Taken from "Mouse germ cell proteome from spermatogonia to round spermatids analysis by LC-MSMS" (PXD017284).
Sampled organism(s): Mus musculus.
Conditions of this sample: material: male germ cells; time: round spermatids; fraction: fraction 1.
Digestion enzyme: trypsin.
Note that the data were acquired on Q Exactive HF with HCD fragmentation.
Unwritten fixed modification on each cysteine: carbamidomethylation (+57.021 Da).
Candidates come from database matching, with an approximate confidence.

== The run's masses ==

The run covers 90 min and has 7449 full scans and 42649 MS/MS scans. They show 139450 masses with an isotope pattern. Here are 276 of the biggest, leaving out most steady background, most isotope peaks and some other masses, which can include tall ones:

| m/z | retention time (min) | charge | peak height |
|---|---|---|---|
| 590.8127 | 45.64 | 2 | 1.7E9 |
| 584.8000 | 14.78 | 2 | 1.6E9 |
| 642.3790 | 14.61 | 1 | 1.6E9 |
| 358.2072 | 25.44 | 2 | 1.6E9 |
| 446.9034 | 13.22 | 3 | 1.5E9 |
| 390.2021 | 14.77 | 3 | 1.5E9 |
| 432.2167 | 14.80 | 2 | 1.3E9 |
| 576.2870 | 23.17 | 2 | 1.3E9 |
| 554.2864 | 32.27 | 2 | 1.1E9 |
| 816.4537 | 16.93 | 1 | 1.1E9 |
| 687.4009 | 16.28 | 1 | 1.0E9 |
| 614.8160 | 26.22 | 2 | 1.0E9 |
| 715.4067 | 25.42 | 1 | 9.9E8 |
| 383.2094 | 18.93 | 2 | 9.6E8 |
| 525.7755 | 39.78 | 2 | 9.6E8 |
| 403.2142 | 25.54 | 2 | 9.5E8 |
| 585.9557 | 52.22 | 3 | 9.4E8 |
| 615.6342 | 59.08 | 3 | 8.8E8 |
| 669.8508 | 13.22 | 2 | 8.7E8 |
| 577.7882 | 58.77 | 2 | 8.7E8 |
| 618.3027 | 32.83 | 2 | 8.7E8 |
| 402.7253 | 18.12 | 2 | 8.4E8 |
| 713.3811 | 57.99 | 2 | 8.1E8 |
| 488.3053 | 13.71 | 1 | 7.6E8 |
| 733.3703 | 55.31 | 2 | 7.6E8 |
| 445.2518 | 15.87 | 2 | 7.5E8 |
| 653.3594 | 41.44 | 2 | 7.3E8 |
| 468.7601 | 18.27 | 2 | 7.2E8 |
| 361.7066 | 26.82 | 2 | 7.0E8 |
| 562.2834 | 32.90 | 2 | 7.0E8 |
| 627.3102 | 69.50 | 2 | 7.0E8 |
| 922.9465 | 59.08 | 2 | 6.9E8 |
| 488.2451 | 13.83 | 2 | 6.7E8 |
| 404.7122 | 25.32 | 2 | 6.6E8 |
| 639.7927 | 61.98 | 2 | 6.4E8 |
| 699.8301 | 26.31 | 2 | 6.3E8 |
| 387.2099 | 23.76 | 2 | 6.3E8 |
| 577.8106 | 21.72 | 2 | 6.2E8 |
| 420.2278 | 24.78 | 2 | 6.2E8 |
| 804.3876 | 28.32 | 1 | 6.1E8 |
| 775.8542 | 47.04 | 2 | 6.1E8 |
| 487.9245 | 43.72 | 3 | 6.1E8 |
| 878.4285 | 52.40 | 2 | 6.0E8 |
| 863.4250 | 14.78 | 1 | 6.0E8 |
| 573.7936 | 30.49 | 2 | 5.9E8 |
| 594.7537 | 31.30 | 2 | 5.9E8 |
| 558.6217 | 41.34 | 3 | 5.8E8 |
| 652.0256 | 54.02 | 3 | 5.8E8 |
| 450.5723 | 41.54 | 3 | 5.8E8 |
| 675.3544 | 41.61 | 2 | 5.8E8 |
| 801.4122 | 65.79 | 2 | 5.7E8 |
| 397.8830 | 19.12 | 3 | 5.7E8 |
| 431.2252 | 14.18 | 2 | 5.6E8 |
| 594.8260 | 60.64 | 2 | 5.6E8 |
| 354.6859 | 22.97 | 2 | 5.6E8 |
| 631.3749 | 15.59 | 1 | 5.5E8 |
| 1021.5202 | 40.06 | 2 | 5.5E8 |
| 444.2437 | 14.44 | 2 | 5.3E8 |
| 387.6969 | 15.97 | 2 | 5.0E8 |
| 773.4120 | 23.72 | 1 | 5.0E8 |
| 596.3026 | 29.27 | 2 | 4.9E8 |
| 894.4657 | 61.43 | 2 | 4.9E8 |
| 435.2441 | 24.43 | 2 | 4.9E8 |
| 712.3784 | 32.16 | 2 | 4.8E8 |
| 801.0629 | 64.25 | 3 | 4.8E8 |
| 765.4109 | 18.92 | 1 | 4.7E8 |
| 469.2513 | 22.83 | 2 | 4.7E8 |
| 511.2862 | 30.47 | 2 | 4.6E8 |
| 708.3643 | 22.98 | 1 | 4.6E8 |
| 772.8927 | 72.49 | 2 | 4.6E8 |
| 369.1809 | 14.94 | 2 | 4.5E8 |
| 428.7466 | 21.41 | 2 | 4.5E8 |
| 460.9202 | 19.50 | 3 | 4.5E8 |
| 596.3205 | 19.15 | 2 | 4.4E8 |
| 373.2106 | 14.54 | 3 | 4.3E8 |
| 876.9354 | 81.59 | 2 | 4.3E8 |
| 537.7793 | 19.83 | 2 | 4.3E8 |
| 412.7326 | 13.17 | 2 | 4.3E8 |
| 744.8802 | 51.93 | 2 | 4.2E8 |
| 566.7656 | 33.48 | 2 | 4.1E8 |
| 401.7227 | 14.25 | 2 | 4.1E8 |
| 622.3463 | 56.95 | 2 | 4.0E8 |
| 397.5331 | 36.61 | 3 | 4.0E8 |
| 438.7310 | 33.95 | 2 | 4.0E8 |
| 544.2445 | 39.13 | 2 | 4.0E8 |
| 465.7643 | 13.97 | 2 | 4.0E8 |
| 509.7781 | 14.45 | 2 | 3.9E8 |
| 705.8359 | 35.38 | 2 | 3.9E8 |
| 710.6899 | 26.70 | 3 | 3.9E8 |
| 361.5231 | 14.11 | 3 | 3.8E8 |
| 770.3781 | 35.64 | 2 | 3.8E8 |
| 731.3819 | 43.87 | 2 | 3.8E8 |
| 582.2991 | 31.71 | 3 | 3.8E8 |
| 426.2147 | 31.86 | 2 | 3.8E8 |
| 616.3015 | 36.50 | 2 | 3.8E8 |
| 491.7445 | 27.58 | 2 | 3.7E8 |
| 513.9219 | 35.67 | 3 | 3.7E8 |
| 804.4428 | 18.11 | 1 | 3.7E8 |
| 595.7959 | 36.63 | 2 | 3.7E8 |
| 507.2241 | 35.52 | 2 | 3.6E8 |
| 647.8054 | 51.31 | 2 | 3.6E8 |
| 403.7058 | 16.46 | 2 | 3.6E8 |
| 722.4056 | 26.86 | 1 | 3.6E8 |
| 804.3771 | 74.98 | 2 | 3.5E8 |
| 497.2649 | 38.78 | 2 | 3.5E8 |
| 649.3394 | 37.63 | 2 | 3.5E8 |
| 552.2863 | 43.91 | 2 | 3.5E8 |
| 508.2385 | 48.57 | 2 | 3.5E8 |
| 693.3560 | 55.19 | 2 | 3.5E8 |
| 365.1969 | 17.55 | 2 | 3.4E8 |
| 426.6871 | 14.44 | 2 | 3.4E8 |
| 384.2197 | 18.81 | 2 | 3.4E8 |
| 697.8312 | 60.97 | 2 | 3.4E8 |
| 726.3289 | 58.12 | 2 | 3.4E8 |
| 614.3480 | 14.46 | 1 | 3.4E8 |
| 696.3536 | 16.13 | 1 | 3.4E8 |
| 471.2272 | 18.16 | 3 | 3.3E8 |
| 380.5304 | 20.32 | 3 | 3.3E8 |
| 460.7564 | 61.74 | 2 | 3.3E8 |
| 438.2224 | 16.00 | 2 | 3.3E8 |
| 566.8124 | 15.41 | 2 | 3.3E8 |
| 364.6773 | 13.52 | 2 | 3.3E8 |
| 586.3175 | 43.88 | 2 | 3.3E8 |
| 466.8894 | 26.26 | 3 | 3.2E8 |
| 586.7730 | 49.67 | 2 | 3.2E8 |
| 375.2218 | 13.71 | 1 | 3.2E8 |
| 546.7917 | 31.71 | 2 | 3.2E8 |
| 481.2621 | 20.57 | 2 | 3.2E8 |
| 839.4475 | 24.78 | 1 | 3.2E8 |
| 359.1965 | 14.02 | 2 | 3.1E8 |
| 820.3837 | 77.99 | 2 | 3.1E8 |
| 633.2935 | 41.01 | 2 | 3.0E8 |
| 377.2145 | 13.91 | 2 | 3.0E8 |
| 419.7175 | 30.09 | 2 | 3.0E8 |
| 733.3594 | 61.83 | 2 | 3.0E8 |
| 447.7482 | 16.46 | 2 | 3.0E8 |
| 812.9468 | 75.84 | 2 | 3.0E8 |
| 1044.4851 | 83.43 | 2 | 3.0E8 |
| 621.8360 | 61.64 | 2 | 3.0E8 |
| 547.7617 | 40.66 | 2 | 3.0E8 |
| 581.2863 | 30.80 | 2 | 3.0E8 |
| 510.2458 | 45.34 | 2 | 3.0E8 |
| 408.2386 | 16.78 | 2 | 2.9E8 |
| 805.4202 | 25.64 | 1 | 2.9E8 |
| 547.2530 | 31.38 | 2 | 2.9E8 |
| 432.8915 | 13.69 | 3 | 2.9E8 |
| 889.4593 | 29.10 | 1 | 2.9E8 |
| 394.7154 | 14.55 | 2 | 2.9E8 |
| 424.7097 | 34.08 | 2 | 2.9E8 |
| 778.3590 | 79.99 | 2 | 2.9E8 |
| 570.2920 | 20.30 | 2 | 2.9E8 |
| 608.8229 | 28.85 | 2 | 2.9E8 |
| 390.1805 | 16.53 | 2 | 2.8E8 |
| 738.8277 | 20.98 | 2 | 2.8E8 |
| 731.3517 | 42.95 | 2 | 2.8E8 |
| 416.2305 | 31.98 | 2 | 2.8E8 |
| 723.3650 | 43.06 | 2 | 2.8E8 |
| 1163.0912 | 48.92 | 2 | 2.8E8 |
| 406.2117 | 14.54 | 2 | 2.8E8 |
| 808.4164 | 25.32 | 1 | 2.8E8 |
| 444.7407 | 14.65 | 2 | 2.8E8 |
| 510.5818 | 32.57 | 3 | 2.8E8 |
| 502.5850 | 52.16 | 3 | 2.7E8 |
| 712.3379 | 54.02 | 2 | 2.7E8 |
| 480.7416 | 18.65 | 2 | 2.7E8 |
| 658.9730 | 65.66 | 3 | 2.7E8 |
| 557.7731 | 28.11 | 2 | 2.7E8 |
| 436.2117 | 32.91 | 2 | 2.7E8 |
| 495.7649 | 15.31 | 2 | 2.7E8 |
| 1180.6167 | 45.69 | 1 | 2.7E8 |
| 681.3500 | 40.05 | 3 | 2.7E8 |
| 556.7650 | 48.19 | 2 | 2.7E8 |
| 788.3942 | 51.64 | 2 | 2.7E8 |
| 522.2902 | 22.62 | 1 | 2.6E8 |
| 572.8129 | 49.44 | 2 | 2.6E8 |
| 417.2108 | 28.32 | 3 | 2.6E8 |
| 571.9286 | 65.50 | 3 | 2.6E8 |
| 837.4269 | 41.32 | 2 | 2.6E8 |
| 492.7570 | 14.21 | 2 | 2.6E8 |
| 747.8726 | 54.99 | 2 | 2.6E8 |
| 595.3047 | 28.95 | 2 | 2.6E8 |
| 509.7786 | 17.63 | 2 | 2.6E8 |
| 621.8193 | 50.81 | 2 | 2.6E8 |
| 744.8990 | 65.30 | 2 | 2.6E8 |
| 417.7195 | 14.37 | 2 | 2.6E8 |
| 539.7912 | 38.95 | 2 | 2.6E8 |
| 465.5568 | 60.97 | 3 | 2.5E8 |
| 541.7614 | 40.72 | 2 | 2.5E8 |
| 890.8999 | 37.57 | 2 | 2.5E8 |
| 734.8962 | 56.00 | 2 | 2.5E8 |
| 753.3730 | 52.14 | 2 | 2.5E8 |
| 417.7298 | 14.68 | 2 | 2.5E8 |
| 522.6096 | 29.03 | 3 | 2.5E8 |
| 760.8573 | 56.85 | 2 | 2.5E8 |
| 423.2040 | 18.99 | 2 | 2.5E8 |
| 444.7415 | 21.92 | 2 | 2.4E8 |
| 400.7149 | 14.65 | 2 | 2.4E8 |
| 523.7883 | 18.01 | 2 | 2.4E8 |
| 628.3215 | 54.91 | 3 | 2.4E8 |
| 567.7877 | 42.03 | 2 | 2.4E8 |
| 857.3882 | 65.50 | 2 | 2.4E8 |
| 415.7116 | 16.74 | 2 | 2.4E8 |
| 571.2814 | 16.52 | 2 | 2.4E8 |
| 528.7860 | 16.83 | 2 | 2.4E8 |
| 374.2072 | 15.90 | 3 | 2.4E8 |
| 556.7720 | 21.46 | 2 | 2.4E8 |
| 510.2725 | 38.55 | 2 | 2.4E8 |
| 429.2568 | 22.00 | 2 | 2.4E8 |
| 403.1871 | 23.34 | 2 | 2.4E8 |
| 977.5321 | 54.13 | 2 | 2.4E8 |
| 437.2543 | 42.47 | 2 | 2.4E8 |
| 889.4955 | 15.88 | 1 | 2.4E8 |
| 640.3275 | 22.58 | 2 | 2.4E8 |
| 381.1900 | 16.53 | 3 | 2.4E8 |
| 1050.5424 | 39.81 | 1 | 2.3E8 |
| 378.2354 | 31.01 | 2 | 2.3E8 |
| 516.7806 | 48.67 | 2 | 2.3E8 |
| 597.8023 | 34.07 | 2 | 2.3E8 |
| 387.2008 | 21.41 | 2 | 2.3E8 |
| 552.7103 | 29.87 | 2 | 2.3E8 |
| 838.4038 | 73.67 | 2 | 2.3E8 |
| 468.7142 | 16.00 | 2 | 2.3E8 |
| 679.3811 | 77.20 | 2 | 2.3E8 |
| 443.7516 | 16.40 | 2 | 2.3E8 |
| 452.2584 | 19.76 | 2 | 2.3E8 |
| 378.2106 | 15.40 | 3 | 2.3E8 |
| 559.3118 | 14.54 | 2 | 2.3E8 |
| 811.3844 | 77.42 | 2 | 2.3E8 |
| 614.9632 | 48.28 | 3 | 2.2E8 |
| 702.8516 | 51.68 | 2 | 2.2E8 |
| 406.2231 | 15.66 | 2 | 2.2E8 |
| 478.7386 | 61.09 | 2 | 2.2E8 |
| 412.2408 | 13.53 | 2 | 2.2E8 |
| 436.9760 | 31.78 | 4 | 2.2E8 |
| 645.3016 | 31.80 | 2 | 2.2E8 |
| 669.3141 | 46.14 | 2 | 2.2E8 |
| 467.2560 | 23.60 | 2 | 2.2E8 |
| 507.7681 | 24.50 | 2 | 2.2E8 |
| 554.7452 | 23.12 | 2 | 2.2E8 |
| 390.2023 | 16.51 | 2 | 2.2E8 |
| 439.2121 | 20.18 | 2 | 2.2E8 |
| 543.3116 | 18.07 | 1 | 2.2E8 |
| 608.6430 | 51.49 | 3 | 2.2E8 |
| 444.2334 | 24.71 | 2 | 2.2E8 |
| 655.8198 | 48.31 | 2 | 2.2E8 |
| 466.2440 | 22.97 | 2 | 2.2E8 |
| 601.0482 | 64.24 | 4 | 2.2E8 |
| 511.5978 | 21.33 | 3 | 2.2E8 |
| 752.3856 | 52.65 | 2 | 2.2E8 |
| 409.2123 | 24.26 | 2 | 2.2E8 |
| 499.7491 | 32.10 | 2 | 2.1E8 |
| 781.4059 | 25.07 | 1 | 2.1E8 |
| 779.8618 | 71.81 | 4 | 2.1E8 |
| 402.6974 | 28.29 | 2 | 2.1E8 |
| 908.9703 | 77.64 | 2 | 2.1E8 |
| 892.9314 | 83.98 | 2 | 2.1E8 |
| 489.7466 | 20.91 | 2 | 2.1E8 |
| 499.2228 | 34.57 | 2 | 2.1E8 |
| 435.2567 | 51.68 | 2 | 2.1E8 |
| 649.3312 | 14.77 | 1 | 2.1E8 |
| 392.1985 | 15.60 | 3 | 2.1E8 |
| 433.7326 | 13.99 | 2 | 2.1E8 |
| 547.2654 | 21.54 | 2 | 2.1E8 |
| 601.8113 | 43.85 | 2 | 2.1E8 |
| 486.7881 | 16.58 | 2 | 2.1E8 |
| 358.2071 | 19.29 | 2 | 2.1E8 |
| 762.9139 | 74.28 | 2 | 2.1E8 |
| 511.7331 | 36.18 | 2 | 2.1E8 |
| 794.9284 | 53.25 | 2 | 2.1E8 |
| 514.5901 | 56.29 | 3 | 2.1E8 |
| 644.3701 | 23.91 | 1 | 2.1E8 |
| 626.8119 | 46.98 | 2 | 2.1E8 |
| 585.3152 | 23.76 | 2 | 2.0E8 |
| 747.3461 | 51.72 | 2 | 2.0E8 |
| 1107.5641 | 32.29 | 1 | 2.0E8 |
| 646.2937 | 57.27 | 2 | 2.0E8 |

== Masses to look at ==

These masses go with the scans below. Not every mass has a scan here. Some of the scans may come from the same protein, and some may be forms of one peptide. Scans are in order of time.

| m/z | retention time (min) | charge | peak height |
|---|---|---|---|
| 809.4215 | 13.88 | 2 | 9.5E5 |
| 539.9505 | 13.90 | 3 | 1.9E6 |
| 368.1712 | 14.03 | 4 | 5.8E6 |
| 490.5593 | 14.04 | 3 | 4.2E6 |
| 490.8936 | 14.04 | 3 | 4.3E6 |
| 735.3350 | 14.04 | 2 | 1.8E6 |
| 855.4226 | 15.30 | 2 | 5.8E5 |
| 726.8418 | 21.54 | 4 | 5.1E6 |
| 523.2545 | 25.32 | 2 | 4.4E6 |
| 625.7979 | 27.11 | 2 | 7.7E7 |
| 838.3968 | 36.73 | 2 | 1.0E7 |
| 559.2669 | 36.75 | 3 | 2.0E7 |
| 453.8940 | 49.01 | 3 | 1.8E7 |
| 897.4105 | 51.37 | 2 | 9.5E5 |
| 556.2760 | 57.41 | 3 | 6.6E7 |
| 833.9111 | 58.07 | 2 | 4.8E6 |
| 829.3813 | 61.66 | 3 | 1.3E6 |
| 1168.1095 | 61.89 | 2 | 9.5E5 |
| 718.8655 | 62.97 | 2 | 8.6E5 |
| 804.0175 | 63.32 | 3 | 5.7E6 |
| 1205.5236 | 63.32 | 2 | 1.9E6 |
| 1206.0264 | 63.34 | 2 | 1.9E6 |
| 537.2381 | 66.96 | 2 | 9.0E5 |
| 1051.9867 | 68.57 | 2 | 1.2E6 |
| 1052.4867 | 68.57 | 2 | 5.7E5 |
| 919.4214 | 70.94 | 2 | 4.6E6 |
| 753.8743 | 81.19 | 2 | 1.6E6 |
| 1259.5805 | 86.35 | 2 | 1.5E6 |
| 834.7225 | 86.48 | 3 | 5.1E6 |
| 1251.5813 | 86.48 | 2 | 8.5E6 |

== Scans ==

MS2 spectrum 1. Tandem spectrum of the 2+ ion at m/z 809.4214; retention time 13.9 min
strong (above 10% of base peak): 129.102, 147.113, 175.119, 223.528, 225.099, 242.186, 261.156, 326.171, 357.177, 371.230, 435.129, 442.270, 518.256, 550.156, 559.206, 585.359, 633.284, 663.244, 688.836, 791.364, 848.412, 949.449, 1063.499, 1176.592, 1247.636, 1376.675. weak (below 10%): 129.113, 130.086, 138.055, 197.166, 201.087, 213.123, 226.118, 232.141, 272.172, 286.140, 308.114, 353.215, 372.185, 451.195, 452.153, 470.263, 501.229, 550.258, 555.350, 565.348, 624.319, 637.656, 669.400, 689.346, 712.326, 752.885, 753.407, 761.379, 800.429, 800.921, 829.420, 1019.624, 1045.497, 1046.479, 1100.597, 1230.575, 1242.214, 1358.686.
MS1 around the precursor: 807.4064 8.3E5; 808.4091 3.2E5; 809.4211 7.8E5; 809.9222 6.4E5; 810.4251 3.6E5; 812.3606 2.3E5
Marked peaks: y1-H2O 129.102, y1-NH3 130.086, y1 147.113, int. EA 201.087, b2 242.186, y2 261.156, b3-H2O 353.215, b3 371.230, y3-H2O 372.185, b4 442.270, y4-NH3 501.229, y4 518.256, b5 555.350, y11^2+ 624.319, y5 633.284, b6 669.400, y12^2+ 688.836, y13^2+ 752.885, b7-NH3 753.407, y6 761.379, precursor-H2O^2+ 800.429, precursor-NH3^2+ 800.921, y7 848.412, y8 949.449, y9-H2O 1045.497, y9-NH3 1046.479, y9 1063.499, b10 1100.597, y10 1176.592, y11-NH3 1230.575, y11 1247.636, y12 1376.675
Peptide call: LKEAINTSKDQENK - very high, 99%

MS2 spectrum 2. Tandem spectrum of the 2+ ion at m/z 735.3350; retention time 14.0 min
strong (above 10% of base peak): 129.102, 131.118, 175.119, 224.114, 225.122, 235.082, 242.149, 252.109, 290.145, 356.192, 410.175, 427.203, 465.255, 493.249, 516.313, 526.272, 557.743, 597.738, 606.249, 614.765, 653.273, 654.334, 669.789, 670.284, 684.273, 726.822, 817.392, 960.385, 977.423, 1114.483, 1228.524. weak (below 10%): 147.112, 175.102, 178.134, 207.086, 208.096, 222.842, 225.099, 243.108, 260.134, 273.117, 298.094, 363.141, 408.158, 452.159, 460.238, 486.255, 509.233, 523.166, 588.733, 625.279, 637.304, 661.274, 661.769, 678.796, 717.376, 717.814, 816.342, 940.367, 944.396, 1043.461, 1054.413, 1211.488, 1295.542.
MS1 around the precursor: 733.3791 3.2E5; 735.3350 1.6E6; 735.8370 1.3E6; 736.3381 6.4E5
Marked peaks: y1 175.119, int. NH-CO 224.114, b2-NH3 225.122, b2 242.149, int. QN 243.108, int. NH 252.109, y2-NH3 273.117, y2 290.145, int. HC 298.094, b3 356.192, y3-NH3 410.175, y3 427.203, int. CYQ 452.159, a4 465.255, b4 493.249, y4 526.272, y8^2+ 557.743, y9-NH3^2+ 606.249, y9^2+ 614.765, y5-NH3 637.304, b5 653.273, y5 654.334, y10-H2O^2+ 669.789, y10-NH3^2+ 670.284, y10^2+ 678.796, precursor-NH3^2+ 726.822, b6 816.342, y6 817.392, b7 944.396, y7-NH3 960.385, y7 977.423, b8 1043.461, y8 1114.483, y9-NH3 1211.488, y9 1228.524, b10 1295.542
Peptide call: LQNHCYQVHDR - very high, 99%

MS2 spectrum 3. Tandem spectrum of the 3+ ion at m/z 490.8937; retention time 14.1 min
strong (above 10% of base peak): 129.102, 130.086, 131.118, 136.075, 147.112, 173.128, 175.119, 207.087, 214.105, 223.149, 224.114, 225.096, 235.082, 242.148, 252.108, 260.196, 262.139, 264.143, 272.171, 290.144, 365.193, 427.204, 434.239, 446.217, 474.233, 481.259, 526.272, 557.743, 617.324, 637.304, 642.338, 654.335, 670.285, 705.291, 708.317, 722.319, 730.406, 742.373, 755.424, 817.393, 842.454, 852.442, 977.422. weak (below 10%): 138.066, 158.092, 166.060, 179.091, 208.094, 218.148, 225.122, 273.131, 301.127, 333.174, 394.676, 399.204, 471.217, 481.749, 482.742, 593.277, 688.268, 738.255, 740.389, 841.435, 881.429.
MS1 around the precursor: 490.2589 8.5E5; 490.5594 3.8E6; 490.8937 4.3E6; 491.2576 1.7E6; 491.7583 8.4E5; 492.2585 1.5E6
Marked peaks: Imm-Y 136.075, y1-NH3 158.092, y1 175.119, y3^2+ 214.105, b2-NH3 225.122, b2 242.148, y2 290.144, int. QVH 365.193, y3 427.204, y4 526.272, y8^2+ 557.743, y5-NH3 637.304, y5 654.335, y10-NH3^2+ 670.285, y6 817.393, y7 977.422
Peptide call: LQNHCYQVHDR isolated at M+1 - very high, 99%

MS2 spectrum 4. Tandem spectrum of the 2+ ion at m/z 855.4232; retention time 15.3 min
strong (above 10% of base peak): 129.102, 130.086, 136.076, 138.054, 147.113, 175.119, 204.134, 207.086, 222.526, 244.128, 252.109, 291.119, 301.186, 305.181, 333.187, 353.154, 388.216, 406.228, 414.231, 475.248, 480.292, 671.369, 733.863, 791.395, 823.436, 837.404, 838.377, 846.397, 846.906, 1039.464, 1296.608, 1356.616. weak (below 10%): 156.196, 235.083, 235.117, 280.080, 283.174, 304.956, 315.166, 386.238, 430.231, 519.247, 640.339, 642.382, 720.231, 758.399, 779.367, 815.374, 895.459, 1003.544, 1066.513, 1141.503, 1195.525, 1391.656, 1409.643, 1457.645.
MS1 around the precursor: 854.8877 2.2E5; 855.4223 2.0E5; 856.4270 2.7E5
Marked peaks: y1-H2O 129.102, y1-NH3 130.086, y1 147.113, y2 204.134, b2 244.128, y3-H2O 283.174, y3 301.186, b3 315.166, a4 386.238, y4 388.216, b4 414.231, y5 475.248, y7 671.369, y15^2+ 733.863, y8 758.399, b8 815.374, precursor-NH3^2+ 846.906, y9 895.459, b10 1039.464, y11 1066.513, y13 1296.608, b14-H2O 1391.656, b14 1409.643
Peptide call: KDAVTEGNHSPVSSPGK - very high, 99%

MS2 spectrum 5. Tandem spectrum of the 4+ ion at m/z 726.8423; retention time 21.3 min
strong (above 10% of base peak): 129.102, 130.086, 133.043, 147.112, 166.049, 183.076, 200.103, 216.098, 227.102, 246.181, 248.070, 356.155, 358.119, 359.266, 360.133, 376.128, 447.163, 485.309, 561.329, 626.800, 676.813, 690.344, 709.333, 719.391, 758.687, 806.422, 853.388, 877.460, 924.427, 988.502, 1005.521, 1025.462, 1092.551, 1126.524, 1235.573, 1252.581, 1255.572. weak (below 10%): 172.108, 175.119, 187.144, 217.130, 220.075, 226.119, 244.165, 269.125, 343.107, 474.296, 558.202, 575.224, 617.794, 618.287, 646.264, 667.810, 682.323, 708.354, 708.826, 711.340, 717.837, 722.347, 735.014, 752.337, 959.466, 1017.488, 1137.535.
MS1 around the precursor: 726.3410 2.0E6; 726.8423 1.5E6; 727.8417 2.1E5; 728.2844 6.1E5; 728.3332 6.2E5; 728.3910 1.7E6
Marked peaks: y1-H2O 129.102, y1-NH3 130.086, y1 147.112, b2 216.098, b3-H2O 269.125, y19^3+ 682.323, y7 690.344, y20^3+ 711.340, precursor-NH3^4+ 722.347, y21^3+ 735.014, y22^3+ 758.687, y10 1017.488, y22^2+ 1137.535
Peptide call: QSAETIAASQNSDKPSRDPETPQSSGSK isolated at M+1 - high, 90%

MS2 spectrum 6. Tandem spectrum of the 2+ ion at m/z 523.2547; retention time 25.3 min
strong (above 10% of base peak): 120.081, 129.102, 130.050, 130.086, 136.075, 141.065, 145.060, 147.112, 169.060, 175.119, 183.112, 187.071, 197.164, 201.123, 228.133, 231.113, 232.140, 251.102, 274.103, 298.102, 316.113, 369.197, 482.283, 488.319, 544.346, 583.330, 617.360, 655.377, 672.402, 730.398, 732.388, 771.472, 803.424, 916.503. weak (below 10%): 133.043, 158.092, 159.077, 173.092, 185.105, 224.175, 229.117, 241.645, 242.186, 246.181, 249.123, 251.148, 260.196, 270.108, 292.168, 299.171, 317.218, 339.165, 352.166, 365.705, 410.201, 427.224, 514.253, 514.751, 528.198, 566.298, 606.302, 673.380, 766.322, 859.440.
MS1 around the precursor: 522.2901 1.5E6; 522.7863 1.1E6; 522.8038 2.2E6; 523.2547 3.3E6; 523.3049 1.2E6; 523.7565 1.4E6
Marked peaks: Imm-F 120.081, y1-NH3 158.092, a2 159.077, b2-H2O 169.060, y1 175.119, b2 187.071, int. FT-H2O 231.113, y2 232.140, y4^2+ 241.645, int. FT 249.123, int. LH 251.148, y5^2+ 292.168, b3-H2O 298.102, b3 316.113, y6^2+ 365.705, y3 369.197, y4 482.283, precursor-H2O^2+ 514.253, precursor-H2O^2+ M+1 514.751, y5-NH3 566.298, y5 583.330, y6 730.398, y7 859.440
Peptide call: EGEFTLHGR - very high, 99%

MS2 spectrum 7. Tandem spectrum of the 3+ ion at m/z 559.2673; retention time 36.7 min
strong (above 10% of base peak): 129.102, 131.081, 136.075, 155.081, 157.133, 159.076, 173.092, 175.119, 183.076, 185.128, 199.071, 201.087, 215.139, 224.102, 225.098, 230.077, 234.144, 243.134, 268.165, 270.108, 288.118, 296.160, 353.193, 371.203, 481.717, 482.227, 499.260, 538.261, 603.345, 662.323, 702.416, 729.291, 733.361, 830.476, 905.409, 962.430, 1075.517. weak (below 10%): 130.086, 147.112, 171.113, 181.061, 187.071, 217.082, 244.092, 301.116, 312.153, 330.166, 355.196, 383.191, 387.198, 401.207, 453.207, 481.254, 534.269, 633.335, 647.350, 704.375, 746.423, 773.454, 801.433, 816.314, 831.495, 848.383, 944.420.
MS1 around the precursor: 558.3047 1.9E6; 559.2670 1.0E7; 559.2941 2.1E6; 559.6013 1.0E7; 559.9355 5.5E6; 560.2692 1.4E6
Marked peaks: y1-H2O 129.102, y1-NH3 130.086, int. SA-CO 131.081, Imm-Y 136.075, y1 147.112, int. AI-CO 157.133, int. SA 159.076, int. IG 171.113, a2 173.092, b2-H2O 183.076, int. AI 185.128, int. N[+0.9840]A 187.071, int. ES-H2O 199.071, b2 201.087, int. IE-CO 215.139, int. ES 217.082, int. HS 225.098, int. GGN[+0.9840] 230.077, y2 234.144, int. IE 243.134, int. GN[+0.9840]A 244.092, int. ESA-H2O 270.108, int. ESA 288.118, b3-H2O 296.160, int. IES-H2O 312.153, int. IES 330.166, y3-H2O 353.193, y3 371.203, y8^2+ 453.207, y4-H2O 481.254, y9^2+ 481.717, y4 499.260, y10^2+ 538.261, y5 662.323, y6 733.361, y7 848.383, y8 905.409, y9-H2O 944.420, y9 962.430, y10 1075.517
Peptide call: EAIESAIGGN[+0.9840]AYQHSK - very high, 99%

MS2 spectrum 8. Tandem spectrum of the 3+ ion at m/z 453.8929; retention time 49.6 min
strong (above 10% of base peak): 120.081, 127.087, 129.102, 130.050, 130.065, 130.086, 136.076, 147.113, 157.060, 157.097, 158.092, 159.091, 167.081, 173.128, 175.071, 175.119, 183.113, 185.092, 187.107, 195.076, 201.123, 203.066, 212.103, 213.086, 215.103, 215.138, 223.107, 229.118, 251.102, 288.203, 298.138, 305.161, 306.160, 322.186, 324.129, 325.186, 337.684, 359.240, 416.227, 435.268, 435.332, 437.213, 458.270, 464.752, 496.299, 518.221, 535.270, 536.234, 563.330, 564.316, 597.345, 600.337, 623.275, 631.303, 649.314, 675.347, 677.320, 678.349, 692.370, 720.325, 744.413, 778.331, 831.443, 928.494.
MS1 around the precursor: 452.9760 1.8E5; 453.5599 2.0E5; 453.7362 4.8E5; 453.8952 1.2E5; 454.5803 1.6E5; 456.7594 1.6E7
Marked peaks: Imm-F 120.081, y1-NH3 158.092, Imm-W 159.091, y1 175.119, y2-NH3 305.161, y2 322.186, y3 437.213, y5 623.275, y6 720.325
Peptide call: LKDWPPGEDFR - high, 95%
Likely interfering peptide: DSLDPSFTHALR, charge 3, m/z 453.56; its peaks: b2 203.066, y2 288.203, y3 359.240, y4 496.299, y5 597.345, y6 744.413, y7 831.443, y8 928.494

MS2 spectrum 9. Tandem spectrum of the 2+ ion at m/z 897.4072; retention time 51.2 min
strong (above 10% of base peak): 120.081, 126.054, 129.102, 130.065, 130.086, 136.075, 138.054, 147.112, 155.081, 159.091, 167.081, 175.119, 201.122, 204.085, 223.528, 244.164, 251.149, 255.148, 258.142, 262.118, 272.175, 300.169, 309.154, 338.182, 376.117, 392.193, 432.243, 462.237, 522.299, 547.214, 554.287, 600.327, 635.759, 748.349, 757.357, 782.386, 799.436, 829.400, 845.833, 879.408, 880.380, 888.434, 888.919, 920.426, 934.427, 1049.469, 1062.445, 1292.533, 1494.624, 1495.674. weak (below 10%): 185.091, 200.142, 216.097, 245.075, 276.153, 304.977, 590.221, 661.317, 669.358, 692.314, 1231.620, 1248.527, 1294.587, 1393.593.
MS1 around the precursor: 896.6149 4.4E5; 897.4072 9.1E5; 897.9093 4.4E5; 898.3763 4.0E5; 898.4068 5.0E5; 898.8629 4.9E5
Marked peaks: y1-H2O 129.102, y1-NH3 130.086, Imm-Y 136.075, y1 147.112, Imm-W 159.091, y2-H2O 258.142, a2 272.175, y2 276.153, b2 300.169, y3 462.237, y6 757.357, y7 920.426, y8 1049.469, y10 1292.533, y11 1393.593, y12 1494.624
Peptide call: WLTTNEEYTGHWEK - very high, 99%

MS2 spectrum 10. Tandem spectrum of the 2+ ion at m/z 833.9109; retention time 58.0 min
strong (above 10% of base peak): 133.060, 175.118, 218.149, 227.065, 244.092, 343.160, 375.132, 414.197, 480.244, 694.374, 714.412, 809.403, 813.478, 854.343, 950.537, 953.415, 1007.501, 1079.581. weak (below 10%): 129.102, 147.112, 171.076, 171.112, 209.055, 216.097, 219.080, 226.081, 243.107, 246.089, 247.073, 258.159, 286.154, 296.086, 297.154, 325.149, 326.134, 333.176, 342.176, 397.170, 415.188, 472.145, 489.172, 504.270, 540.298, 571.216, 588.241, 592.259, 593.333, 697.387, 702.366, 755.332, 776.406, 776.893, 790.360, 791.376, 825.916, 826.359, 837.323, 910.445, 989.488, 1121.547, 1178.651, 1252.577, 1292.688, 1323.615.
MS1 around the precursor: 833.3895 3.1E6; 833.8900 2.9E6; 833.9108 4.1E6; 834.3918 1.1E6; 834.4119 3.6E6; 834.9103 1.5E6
Marked peaks: y1 175.118, a2 219.080, b2 247.073, int. NVE-H2O 325.149, int. QNV 342.176, int. NVE 343.160, b3 375.132, b4-NH3 472.145, b4 489.172, y4 504.270, y9^2+ 540.298, b5-NH3 571.216, b5 588.241, y6-NH3 697.387, y12-NH3^2+ 702.366, y6 714.412, y13^2+ 776.406, y7 813.478, b7-NH3 837.323, b7 854.343, y8 950.537, b8 953.415, y9 1079.581, y10 1178.651, y11 1292.688
Peptide call: N[+0.9840]MQNVEHVPLTLDR - high, 95%

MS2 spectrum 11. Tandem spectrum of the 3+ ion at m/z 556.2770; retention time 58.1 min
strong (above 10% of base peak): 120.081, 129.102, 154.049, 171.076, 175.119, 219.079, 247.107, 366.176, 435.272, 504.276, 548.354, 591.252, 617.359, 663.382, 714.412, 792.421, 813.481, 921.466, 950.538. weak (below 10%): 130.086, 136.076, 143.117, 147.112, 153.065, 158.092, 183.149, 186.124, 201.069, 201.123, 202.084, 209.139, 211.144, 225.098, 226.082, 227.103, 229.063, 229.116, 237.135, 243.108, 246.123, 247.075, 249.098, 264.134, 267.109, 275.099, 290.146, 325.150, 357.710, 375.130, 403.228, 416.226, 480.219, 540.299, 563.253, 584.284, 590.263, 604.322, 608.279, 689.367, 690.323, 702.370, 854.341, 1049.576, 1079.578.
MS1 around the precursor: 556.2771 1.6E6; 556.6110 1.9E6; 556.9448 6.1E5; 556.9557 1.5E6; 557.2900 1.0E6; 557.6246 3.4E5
Same neutral mass as scan 10, in a different charge state and at about the same time. Recurring here: scan 10's b7, y1, y4, y6, y7, y8, y9 and y9^2+.
Marked peaks: y1-NH3 158.092, y1 175.119, a2 219.079, b2-H2O 229.063, b2 247.075, y2 290.146, y6^2+ 357.710, int. VEH 366.176, b3 375.130, y3 403.228, int. NVEH 480.219, y4 504.276, y9^2+ 540.299, y5 617.359, y12-NH3^2+ 702.370, y6 714.412, y7 813.481, b7 854.341, y8 950.538, y9 1079.578
Peptide call: N[+0.9840]MQNVEHVPLTLDR - high, 95%

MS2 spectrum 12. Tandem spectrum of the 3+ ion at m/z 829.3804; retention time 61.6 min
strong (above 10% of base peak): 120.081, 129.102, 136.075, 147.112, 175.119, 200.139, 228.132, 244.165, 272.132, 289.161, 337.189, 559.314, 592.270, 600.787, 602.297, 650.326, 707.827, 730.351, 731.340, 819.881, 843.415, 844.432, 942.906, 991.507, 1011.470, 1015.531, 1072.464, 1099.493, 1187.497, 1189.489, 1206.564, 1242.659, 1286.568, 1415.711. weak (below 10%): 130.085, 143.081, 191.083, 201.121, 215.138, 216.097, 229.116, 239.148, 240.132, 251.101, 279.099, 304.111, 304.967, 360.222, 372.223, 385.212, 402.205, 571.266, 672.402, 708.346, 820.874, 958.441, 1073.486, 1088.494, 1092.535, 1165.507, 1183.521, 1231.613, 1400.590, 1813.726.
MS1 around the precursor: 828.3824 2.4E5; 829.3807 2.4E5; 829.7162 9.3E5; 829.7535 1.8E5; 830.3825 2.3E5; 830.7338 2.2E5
Marked peaks: y1 175.119, a2 191.083, int. NL-CO 200.139, int. DL-CO 201.121, int. NL 228.132, int. DL 229.116, y2-NH3 272.132, y2 289.161, y5^2+ 337.189, y9-NH3^2+ 592.270, y9^2+ 600.787, b5 602.297, y10^2+ 650.326, y11^2+ 707.827, y13-H2O^2+ 820.874, y15^2+ 942.906, b9 1072.464, b18^2+ 1099.493, b10 1187.497, b11 1286.568
Peptide call: SMNLRPEEDDVPWEDLRDNR - high, 90%

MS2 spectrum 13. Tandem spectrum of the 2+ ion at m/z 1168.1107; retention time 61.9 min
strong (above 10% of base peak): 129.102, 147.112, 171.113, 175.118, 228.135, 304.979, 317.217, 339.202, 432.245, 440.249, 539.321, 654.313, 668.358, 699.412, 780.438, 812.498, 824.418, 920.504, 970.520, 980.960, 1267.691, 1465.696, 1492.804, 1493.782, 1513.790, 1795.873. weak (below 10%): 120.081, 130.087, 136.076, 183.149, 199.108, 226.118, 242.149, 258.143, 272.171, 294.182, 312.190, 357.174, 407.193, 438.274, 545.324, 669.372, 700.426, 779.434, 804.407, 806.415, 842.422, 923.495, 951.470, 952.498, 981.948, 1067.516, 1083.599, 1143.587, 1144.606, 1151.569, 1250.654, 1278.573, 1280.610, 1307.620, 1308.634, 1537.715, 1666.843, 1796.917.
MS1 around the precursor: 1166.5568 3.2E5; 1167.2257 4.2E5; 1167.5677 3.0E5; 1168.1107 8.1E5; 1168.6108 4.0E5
Marked peaks: y1-H2O 129.102, y1-NH3 130.087, y1 147.112, a2 171.113, b2 199.108, int. PQ 226.118, int. QV 228.135, int. IQ 242.149, b3-H2O 294.182, b3 312.190, y3 317.217, int. PIQ 339.202, int. QVE 357.174, y4 432.245, b4 440.249, b5 539.321, y5 545.324, b6 668.358, b8-H2O 824.418, b8 842.422, y9-H2O 952.498, y9 970.520, b10 1067.516, y10 1083.599, y12-NH3 1250.654, y12 1267.691, y14 1492.804, y16 1666.843, y17 1795.873
Peptide call: TPIQVESSPQPSLPAEQLN[+0.9840]GLK isolated at M+1 - high, 85%

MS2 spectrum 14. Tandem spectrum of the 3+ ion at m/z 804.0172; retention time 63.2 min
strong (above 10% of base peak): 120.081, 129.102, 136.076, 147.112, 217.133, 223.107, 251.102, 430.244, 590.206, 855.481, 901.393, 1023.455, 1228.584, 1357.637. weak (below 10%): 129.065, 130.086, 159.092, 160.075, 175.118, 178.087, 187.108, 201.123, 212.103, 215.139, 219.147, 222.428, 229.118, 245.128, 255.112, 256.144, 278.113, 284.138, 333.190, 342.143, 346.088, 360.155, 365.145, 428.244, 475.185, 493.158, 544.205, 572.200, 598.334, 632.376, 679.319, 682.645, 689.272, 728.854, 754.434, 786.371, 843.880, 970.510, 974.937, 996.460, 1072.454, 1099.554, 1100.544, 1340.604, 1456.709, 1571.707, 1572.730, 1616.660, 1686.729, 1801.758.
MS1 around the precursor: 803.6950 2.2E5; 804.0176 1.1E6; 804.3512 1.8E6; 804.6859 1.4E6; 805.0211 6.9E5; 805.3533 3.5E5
Marked peaks: Imm-F 120.081, y1-H2O 129.102, y1-NH3 130.086, Imm-Y 136.076, y1 147.112, Imm-W 159.092, int. VE-CO 201.123, int. NP 212.103, int. PF-CO 217.133, a2 223.107, int. VE 229.118, int. PF 245.128, b2 251.102, int. PW-CO 256.144, int. YN 278.113, int. PW 284.138, y2 333.190, int. DDD 346.088, int. PFD 360.155, b3 365.145, y7^2+ 428.244, y3 430.244, int. FDDD 493.158, int. PFDDD 590.206, y5 598.334, y11^2+ 679.319, int. PFDDDV 689.272, y12^2+ 728.854, y6 754.434, y13^2+ 786.371, y14^2+ 843.880, y7 855.481, y15^2+ 901.393, y8 970.510, y16^2+ 974.937, y17^2+ 1023.455, y9 1099.554, y10 1228.584, y11-NH3 1340.604, y11 1357.637, y12 1456.709
Peptide call: SYNPFDDDVEEEDTRPAPWK - very high, 99%

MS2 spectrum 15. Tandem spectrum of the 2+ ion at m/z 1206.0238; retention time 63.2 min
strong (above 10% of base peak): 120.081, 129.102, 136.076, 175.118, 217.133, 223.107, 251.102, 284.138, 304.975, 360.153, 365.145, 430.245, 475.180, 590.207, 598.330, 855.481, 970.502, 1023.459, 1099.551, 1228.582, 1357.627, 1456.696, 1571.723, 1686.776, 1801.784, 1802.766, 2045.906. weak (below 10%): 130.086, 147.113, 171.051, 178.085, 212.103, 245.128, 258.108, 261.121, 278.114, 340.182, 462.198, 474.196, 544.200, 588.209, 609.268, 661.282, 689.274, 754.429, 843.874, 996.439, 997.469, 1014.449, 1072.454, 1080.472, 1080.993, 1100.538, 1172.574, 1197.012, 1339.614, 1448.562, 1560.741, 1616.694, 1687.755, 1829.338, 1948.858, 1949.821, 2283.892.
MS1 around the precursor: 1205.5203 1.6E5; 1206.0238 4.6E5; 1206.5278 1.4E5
Marked peaks: Imm-F 120.081, y1-H2O 129.102, y1-NH3 130.086, Imm-Y 136.076, y1 147.113, int. NP 212.103, int. PF-CO 217.133, a2 223.107, int. PF 245.128, b2 251.102, int. YN 278.114, int. PW 284.138, int. PFD 360.153, b3 365.145, y3 430.245, b4 462.198, int. NPFD 474.196, int. PFDD 475.180, int. PFDDD 590.207, y5 598.330, b5 609.268, int. PFDDDV 689.274, y6 754.429, y14^2+ 843.874, y7 855.481, y8 970.502, y17-H2O^2+ 1014.449, y17^2+ 1023.459, y18^2+ 1080.472, y9 1099.551, precursor-NH3^2+ 1197.012, y10 1228.582, y11-H2O 1339.614, y11 1357.627, y12 1456.696, y13 1571.723, y14 1686.776, y15 1801.784, y16 1948.858, y17 2045.906
Peptide call: SYNPFDDDVEEEDTRPAPWK isolated at M+1 - very high, 99%

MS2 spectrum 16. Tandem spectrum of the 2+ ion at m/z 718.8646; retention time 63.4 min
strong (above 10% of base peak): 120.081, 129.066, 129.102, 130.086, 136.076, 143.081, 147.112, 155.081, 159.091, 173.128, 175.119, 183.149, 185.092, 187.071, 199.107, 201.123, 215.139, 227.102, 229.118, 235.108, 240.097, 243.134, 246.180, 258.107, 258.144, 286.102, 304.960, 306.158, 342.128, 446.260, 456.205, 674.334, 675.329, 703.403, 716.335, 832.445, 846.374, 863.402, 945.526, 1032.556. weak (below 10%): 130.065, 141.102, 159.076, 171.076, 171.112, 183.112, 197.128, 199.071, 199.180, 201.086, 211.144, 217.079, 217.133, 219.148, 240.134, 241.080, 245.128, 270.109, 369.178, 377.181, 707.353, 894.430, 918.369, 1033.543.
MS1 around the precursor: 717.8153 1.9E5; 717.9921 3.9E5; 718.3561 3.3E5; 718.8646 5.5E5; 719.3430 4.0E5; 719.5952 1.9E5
Marked peaks: Imm-F 120.081, y1-H2O 129.102, y1-NH3 130.086, b2 143.081, y1 147.112, b3-H2O 240.097, int. ASV-H2O 240.134, y2 246.180, b3 258.107, int. ASV 258.144, y4 446.260, y13-H2O^2+ 674.334, y7 703.403, y8 832.445, y9 945.526, y10 1032.556
Peptide call: AADFSLEASVAEVK - very high, 99%

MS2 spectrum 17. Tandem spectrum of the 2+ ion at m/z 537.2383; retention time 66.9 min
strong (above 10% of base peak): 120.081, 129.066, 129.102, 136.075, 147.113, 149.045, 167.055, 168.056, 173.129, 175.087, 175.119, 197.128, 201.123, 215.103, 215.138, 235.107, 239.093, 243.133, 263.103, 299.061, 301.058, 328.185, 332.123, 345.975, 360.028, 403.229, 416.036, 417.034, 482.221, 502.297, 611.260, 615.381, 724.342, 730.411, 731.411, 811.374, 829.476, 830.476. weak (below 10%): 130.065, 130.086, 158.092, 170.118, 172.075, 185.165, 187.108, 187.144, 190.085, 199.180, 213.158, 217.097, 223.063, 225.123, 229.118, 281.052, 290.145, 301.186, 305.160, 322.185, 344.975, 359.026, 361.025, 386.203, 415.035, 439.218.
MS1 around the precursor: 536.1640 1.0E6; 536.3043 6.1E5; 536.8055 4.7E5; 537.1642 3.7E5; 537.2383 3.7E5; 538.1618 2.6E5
Marked peaks: Imm-F 120.081, y1-NH3 158.092, y1 175.119, a2 235.107, b2 263.103, y2-NH3 305.160, y2 322.185, b3-H2O 332.123, y3 482.221, y4 611.260, y5 724.342, y6 811.374
Peptide call: DFSLECFR - very high, 99%
Likely interfering peptide: EIVDLVLDR, charge 2, m/z 536.30; its peaks: b2 243.133, y2 290.145, y3 403.229, y4 502.297, y5 615.381, y6 730.411, y7 829.476

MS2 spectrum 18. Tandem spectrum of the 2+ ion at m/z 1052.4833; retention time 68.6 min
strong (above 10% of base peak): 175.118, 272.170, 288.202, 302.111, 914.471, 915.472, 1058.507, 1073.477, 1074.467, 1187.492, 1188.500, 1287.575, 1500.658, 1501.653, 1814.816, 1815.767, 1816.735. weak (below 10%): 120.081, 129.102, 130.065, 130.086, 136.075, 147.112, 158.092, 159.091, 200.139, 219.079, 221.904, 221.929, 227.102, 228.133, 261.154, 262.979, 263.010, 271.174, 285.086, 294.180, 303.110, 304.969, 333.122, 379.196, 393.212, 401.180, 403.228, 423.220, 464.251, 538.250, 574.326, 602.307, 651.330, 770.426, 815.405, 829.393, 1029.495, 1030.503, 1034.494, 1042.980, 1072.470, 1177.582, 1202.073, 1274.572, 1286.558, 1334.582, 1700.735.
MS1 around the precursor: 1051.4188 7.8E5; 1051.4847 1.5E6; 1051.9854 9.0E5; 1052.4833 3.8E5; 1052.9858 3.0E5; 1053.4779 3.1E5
Marked peaks: y1-NH3 158.092, Imm-W 159.091, y1 175.118, b2 219.079, y2-NH3 271.174, y2 288.202, b3 333.122, y3 403.228, b5 602.307, y6 815.405, y7 914.471, y7 M+1 915.472, y8 1029.495, y8 M+1 1030.503, b9 1072.470, b9 M+1 1073.477, b10 1187.492, b10 M+1 1188.500, b11 1286.558
Peptide call: SMNLRPEEDDVPWEDLR isolated at M+3 - very high, 99%

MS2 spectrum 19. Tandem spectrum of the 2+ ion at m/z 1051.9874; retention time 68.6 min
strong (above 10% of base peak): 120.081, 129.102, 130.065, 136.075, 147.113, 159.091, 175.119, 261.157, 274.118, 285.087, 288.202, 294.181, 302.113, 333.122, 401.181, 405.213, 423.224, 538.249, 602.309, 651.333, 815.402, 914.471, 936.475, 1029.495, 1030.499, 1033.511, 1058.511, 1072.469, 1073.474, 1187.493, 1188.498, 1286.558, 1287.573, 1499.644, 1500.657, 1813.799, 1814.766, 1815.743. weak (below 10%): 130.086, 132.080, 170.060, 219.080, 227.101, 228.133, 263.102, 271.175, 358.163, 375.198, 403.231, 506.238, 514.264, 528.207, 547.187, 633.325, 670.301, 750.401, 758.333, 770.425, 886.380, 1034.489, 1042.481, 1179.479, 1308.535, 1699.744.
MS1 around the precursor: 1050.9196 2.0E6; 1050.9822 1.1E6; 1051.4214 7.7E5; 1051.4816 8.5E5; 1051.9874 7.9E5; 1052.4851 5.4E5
Marked peaks: Imm-W 159.091, y1 175.119, b2 219.080, y2-NH3 271.175, y2 288.202, b3 333.122, int. EDL 358.163, y3 403.231, y8-H2O^2+ 506.238, y4-H2O 514.264, int. PWED 528.207, b5 602.309, y6 815.402, y7 914.471, y8 1029.495, y8 M+1 1030.499, precursor-NH3^2+ 1042.481, b9 1072.469, b9 M+1 1073.474, b10 1187.493, b10 M+1 1188.498, b11 1286.558, b11 M+1 1287.573, y12 1499.644, y12 M+1 1500.657
Peptide call: SMNLRPEEDDVPWEDLR isolated at M+2 - very high, 99%

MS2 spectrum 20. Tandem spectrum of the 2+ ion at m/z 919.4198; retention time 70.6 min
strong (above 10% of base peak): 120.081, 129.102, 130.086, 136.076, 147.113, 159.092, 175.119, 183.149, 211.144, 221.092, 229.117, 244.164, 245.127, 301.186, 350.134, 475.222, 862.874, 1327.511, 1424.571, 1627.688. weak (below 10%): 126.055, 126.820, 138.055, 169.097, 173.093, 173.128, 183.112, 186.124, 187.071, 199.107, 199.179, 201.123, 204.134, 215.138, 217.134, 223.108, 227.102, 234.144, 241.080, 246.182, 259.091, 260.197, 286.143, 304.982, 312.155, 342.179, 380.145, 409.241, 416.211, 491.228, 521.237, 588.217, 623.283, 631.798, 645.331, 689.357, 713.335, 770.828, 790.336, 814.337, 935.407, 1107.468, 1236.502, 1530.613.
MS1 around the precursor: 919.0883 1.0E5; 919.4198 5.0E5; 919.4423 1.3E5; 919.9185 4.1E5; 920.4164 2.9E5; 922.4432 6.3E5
Marked peaks: Imm-F 120.081, y1-H2O 129.102, y1-NH3 130.086, y1 147.113, a2 183.149, y2-H2O 186.124, int. EG 187.071, y2 204.134, b2 211.144, int. PF-CO 217.134, int. PF 245.127, y3 301.186, int. PPF 342.179, y4 416.211, int. PFFE 521.237, y15^2+ 814.337, y16^2+ 862.874, y9 935.407, y11 1107.468, y12 1236.502, y15 1627.688
Peptide call: LPPFFEGN[+0.9840]GTETMDPGK - high, 95%

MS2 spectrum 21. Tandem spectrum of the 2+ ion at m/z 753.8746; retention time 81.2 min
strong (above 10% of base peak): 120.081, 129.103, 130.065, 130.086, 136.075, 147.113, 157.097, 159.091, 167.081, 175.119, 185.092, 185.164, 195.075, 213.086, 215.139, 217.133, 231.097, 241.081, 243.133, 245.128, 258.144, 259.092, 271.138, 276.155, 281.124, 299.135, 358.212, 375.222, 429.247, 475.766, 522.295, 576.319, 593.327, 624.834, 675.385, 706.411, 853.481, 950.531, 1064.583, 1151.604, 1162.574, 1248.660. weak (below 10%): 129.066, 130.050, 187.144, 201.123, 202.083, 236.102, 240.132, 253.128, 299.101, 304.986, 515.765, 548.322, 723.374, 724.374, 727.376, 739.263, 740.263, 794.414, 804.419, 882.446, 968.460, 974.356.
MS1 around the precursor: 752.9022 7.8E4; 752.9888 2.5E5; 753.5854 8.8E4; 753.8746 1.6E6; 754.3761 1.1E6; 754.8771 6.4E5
Marked peaks: Imm-F 120.081, y1-H2O 129.103, y1-NH3 130.086, y1 147.113, int. PS-CO 157.097, int. PS-H2O 167.081, int. PS 185.092, int. SN 202.083, int. PF-CO 217.133, a2 231.097, b2-H2O 241.081, int. PF 245.128, y2-H2O 258.144, b2 259.092, y2 276.155, int. PSN-H2O 281.124, int. PSN 299.135, int. PFL 358.212, y3 375.222, int. PFLA 429.247, y8^2+ 475.766, y4 522.295, int. PFLAF 576.319, y5 593.327, y11^2+ 624.834, int. PFLAFV 675.385, y6 706.411, y7 853.481, y8 950.531, y9 1064.583, y10 1151.604, y11 1248.660
Peptide call: EEPSNPFLAFVEK - very high, 99%

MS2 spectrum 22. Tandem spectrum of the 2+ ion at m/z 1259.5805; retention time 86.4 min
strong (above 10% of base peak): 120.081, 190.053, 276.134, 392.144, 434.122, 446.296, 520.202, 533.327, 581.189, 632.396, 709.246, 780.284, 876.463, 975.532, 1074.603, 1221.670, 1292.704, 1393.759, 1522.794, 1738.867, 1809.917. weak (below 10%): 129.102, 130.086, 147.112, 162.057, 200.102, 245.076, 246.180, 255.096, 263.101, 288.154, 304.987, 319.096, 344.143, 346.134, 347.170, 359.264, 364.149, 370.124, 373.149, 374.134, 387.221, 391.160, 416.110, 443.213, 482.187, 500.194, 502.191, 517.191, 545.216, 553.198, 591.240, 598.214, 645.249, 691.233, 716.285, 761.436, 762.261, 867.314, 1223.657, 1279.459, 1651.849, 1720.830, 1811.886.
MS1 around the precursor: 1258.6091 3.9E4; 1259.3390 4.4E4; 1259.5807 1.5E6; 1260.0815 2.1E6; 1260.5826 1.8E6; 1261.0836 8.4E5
Marked peaks: Imm-F 120.081, y1-H2O 129.102, y1-NH3 130.086, y1 147.112, a1 162.057, b1 190.053, int. QA 200.102, int. ED 245.076, y2 246.180, b2-CH4SO 255.096, int. DF 263.101, int. FQ 276.134, int. SSI 288.154, b2 319.096, int. VDE 344.143, int. FQA 347.170, y3 359.264, b3-CH4SO 370.124, int. EDF-H2O 374.134, int. VSSI 387.221, int. DFQ 391.160, int. EDF 392.144, b3-H2O 416.110, b3 434.122, int. VVDE 443.213, y4 446.296, b4-CH4SO 517.191, int. EDFQ 520.202, y5 533.327, a4 553.198, b4 581.189, y6 632.396, b5-CH4SO 645.249, b5-H2O 691.233, b5 709.246, b6-CH4SO 716.285, y7 761.436, b6 780.284, b7 867.314, y8 876.463, y9 975.532, y10 1074.603, y11 1221.670, y12 1292.704, y13 1393.759, y14 1522.794, y15 1651.849, y16 1738.867, y17 1809.917
Peptide call: [+42.0106]-M[+15.9949]EDFQASEETAFVVDEVSSIVK - very high, 99%

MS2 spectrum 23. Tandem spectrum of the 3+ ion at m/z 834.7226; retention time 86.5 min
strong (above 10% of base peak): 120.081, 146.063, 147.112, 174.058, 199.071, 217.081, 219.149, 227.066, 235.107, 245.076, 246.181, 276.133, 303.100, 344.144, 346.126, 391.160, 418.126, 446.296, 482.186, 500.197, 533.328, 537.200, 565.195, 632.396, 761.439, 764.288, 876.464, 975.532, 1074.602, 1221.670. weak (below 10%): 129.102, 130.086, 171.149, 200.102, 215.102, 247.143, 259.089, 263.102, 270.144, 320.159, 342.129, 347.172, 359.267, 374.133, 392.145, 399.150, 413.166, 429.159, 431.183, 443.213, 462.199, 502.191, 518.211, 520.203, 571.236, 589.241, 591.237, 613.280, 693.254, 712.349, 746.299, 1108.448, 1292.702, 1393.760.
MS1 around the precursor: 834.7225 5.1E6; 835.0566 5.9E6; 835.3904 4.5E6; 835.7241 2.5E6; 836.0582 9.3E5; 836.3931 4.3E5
Against scan 22, this peptide measures about 16.00 Da lighter. Recurring here: scan 22's y6, y7, y8, y9, y10, y11, y12 and y13. Moved by the same mass: scan 22's b1 to 174.058, b2 to 303.100, b3 to 418.126, b4 to 565.195, b5 to 693.254.
Marked peaks: Imm-F 120.081, y1-H2O 129.102, y1-NH3 130.086, a1 146.063, y1 147.112, b1 174.058, int. SE-H2O 199.071, int. QA 200.102, int. VD 215.102, int. SE 217.081, int. FV-CO 219.149, int. ED-H2O 227.066, int. DF-CO 235.107, int. ED 245.076, y2 246.181, int. FV 247.143, int. EE 259.089, int. DF 263.102, int. FQ 276.133, b2 303.100, int. TAF 320.159, int. VDE 344.144, int. SEE 346.126, int. FQA 347.172, y3 359.267, int. EDF-H2O 374.133, int. DFQ 391.160, int. EDF 392.145, b3 418.126, int. VVDE 443.213, y4 446.296, int. DFQA 462.199, int. EDFQ 520.203, y5 533.328, a4 537.200, b4 565.195, y6 632.396, b5 693.254, y7 761.439, b6 764.288, y8 876.464, y9 975.532, y10 1074.602, y11 1221.670, y12 1292.702, y13 1393.760
Peptide call: [+42.0106]-MEDFQASEETAFVVDEVSSIVK - very high, 99%

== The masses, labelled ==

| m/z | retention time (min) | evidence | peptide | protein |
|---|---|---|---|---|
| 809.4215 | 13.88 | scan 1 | LKEAINTSKDQENK | Snap29 |
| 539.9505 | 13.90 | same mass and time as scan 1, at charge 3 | LKEAINTSKDQENK | Snap29 |
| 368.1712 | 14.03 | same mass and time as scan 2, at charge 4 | LQNHCYQVHDR | Nsmce1 |
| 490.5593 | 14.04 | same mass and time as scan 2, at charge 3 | LQNHCYQVHDR | Nsmce1 |
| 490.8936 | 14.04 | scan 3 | LQNHCYQVHDR isolated at M+1 | Nsmce1 |
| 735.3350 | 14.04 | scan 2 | LQNHCYQVHDR | Nsmce1 |
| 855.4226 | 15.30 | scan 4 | KDAVTEGNHSPVSSPGK | Sphkap |
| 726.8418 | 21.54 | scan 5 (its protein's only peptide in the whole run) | QSAETIAASQNSDKPSRDPETPQSSGSK isolated at M+1 | Cdca3 (rests on one peptide) |
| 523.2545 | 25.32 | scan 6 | EGEFTLHGR | Nsmce1 |
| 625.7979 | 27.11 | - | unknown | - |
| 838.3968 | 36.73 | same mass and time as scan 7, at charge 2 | EAIESAIGGN[+0.9840]AYQHSK | Dynlt1 |
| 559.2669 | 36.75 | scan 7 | EAIESAIGGN[+0.9840]AYQHSK | Dynlt1 |
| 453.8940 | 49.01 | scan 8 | LKDWPPGEDFR | Kdm3b (or a close relative) |
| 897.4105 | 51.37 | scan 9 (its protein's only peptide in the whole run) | WLTTNEEYTGHWEK | Rsph10b (rests on one peptide) |
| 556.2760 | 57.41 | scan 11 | N[+0.9840]MQNVEHVPLTLDR | Psmb1 |
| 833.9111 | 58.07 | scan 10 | N[+0.9840]MQNVEHVPLTLDR | Psmb1 |
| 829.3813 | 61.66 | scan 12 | SMNLRPEEDDVPWEDLRDNR | Naa25 |
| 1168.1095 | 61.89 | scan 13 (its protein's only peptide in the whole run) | TPIQVESSPQPSLPAEQLN[+0.9840]GLK isolated at M+1 | Cdca3 (rests on one peptide) |
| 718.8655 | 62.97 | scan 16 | AADFSLEASVAEVK | Dsn1 |
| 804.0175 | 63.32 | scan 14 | SYNPFDDDVEEEDTRPAPWK | Snap29 |
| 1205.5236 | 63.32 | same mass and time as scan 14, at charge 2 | SYNPFDDDVEEEDTRPAPWK | Snap29 |
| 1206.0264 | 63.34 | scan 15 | SYNPFDDDVEEEDTRPAPWK isolated at M+1 | Snap29 |
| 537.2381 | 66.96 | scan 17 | DFSLECFR | Dsn1 |
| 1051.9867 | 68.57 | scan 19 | SMNLRPEEDDVPWEDLR isolated at M+2 | Naa25 |
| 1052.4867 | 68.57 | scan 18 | SMNLRPEEDDVPWEDLR isolated at M+3 | Naa25 |
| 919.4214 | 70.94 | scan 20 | LPPFFEGN[+0.9840]GTETMDPGK | Riox2 |
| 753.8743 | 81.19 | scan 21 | EEPSNPFLAFVEK | Kdm3b |
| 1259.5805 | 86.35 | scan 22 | [+42.0106]-M[+15.9949]EDFQASEETAFVVDEVSSIVK | Dynlt1 |
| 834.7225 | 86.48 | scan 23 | [+42.0106]-MEDFQASEETAFVVDEVSSIVK | Dynlt1 |
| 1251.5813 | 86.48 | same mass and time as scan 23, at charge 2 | [+42.0106]-MEDFQASEETAFVVDEVSSIVK | Dynlt1 |

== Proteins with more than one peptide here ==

- Scans 1, 14 and 15: 2 peptides of Synaptosomal-associated protein 29 (Snap29, Q9ERB0). These scans cover residues 7-26 and 146-159 of its 260 residues.
- Scans 2, 3 and 6: 2 peptides of Non-structural maintenance of chromosomes element 1 homolog (Nsmce1, Q9D720). These scans cover residues 36-46 and 163-171 of its 266 residues.
- Scans 5 and 13: 2 peptides of Cell division cycle-associated protein 3 (Cdca3, Q99M54). These scans cover residues 37-58 and 156-183 of its 266 residues.
- Scans 7, 22 and 23: 2 peptides of Dynein light chain Tctex-type 1 (Dynlt1, P51807). These scans cover residues 1-38 of its 113 residues.
- Scans 8 and 21: 2 peptides of Lysine-specific demethylase 3B (Kdm3b, Q6ZPY7). These scans cover residues 632-644 and 1486-1496 of its 1762 residues. 1 of the peptides could also come from a close relative.
- Scans 12, 18 and 19: 2 peptides of N-alpha-acetyltransferase 25, NatB auxiliary subunit (Naa25, Q8BWZ3). These scans cover residues 637-656 of its 972 residues.
- Scans 16 and 17: 2 peptides of Kinetochore-associated protein DSN1 homolog (Dsn1, Q9CYC5). These scans cover residues 156-163 and 198-211 of its 348 residues.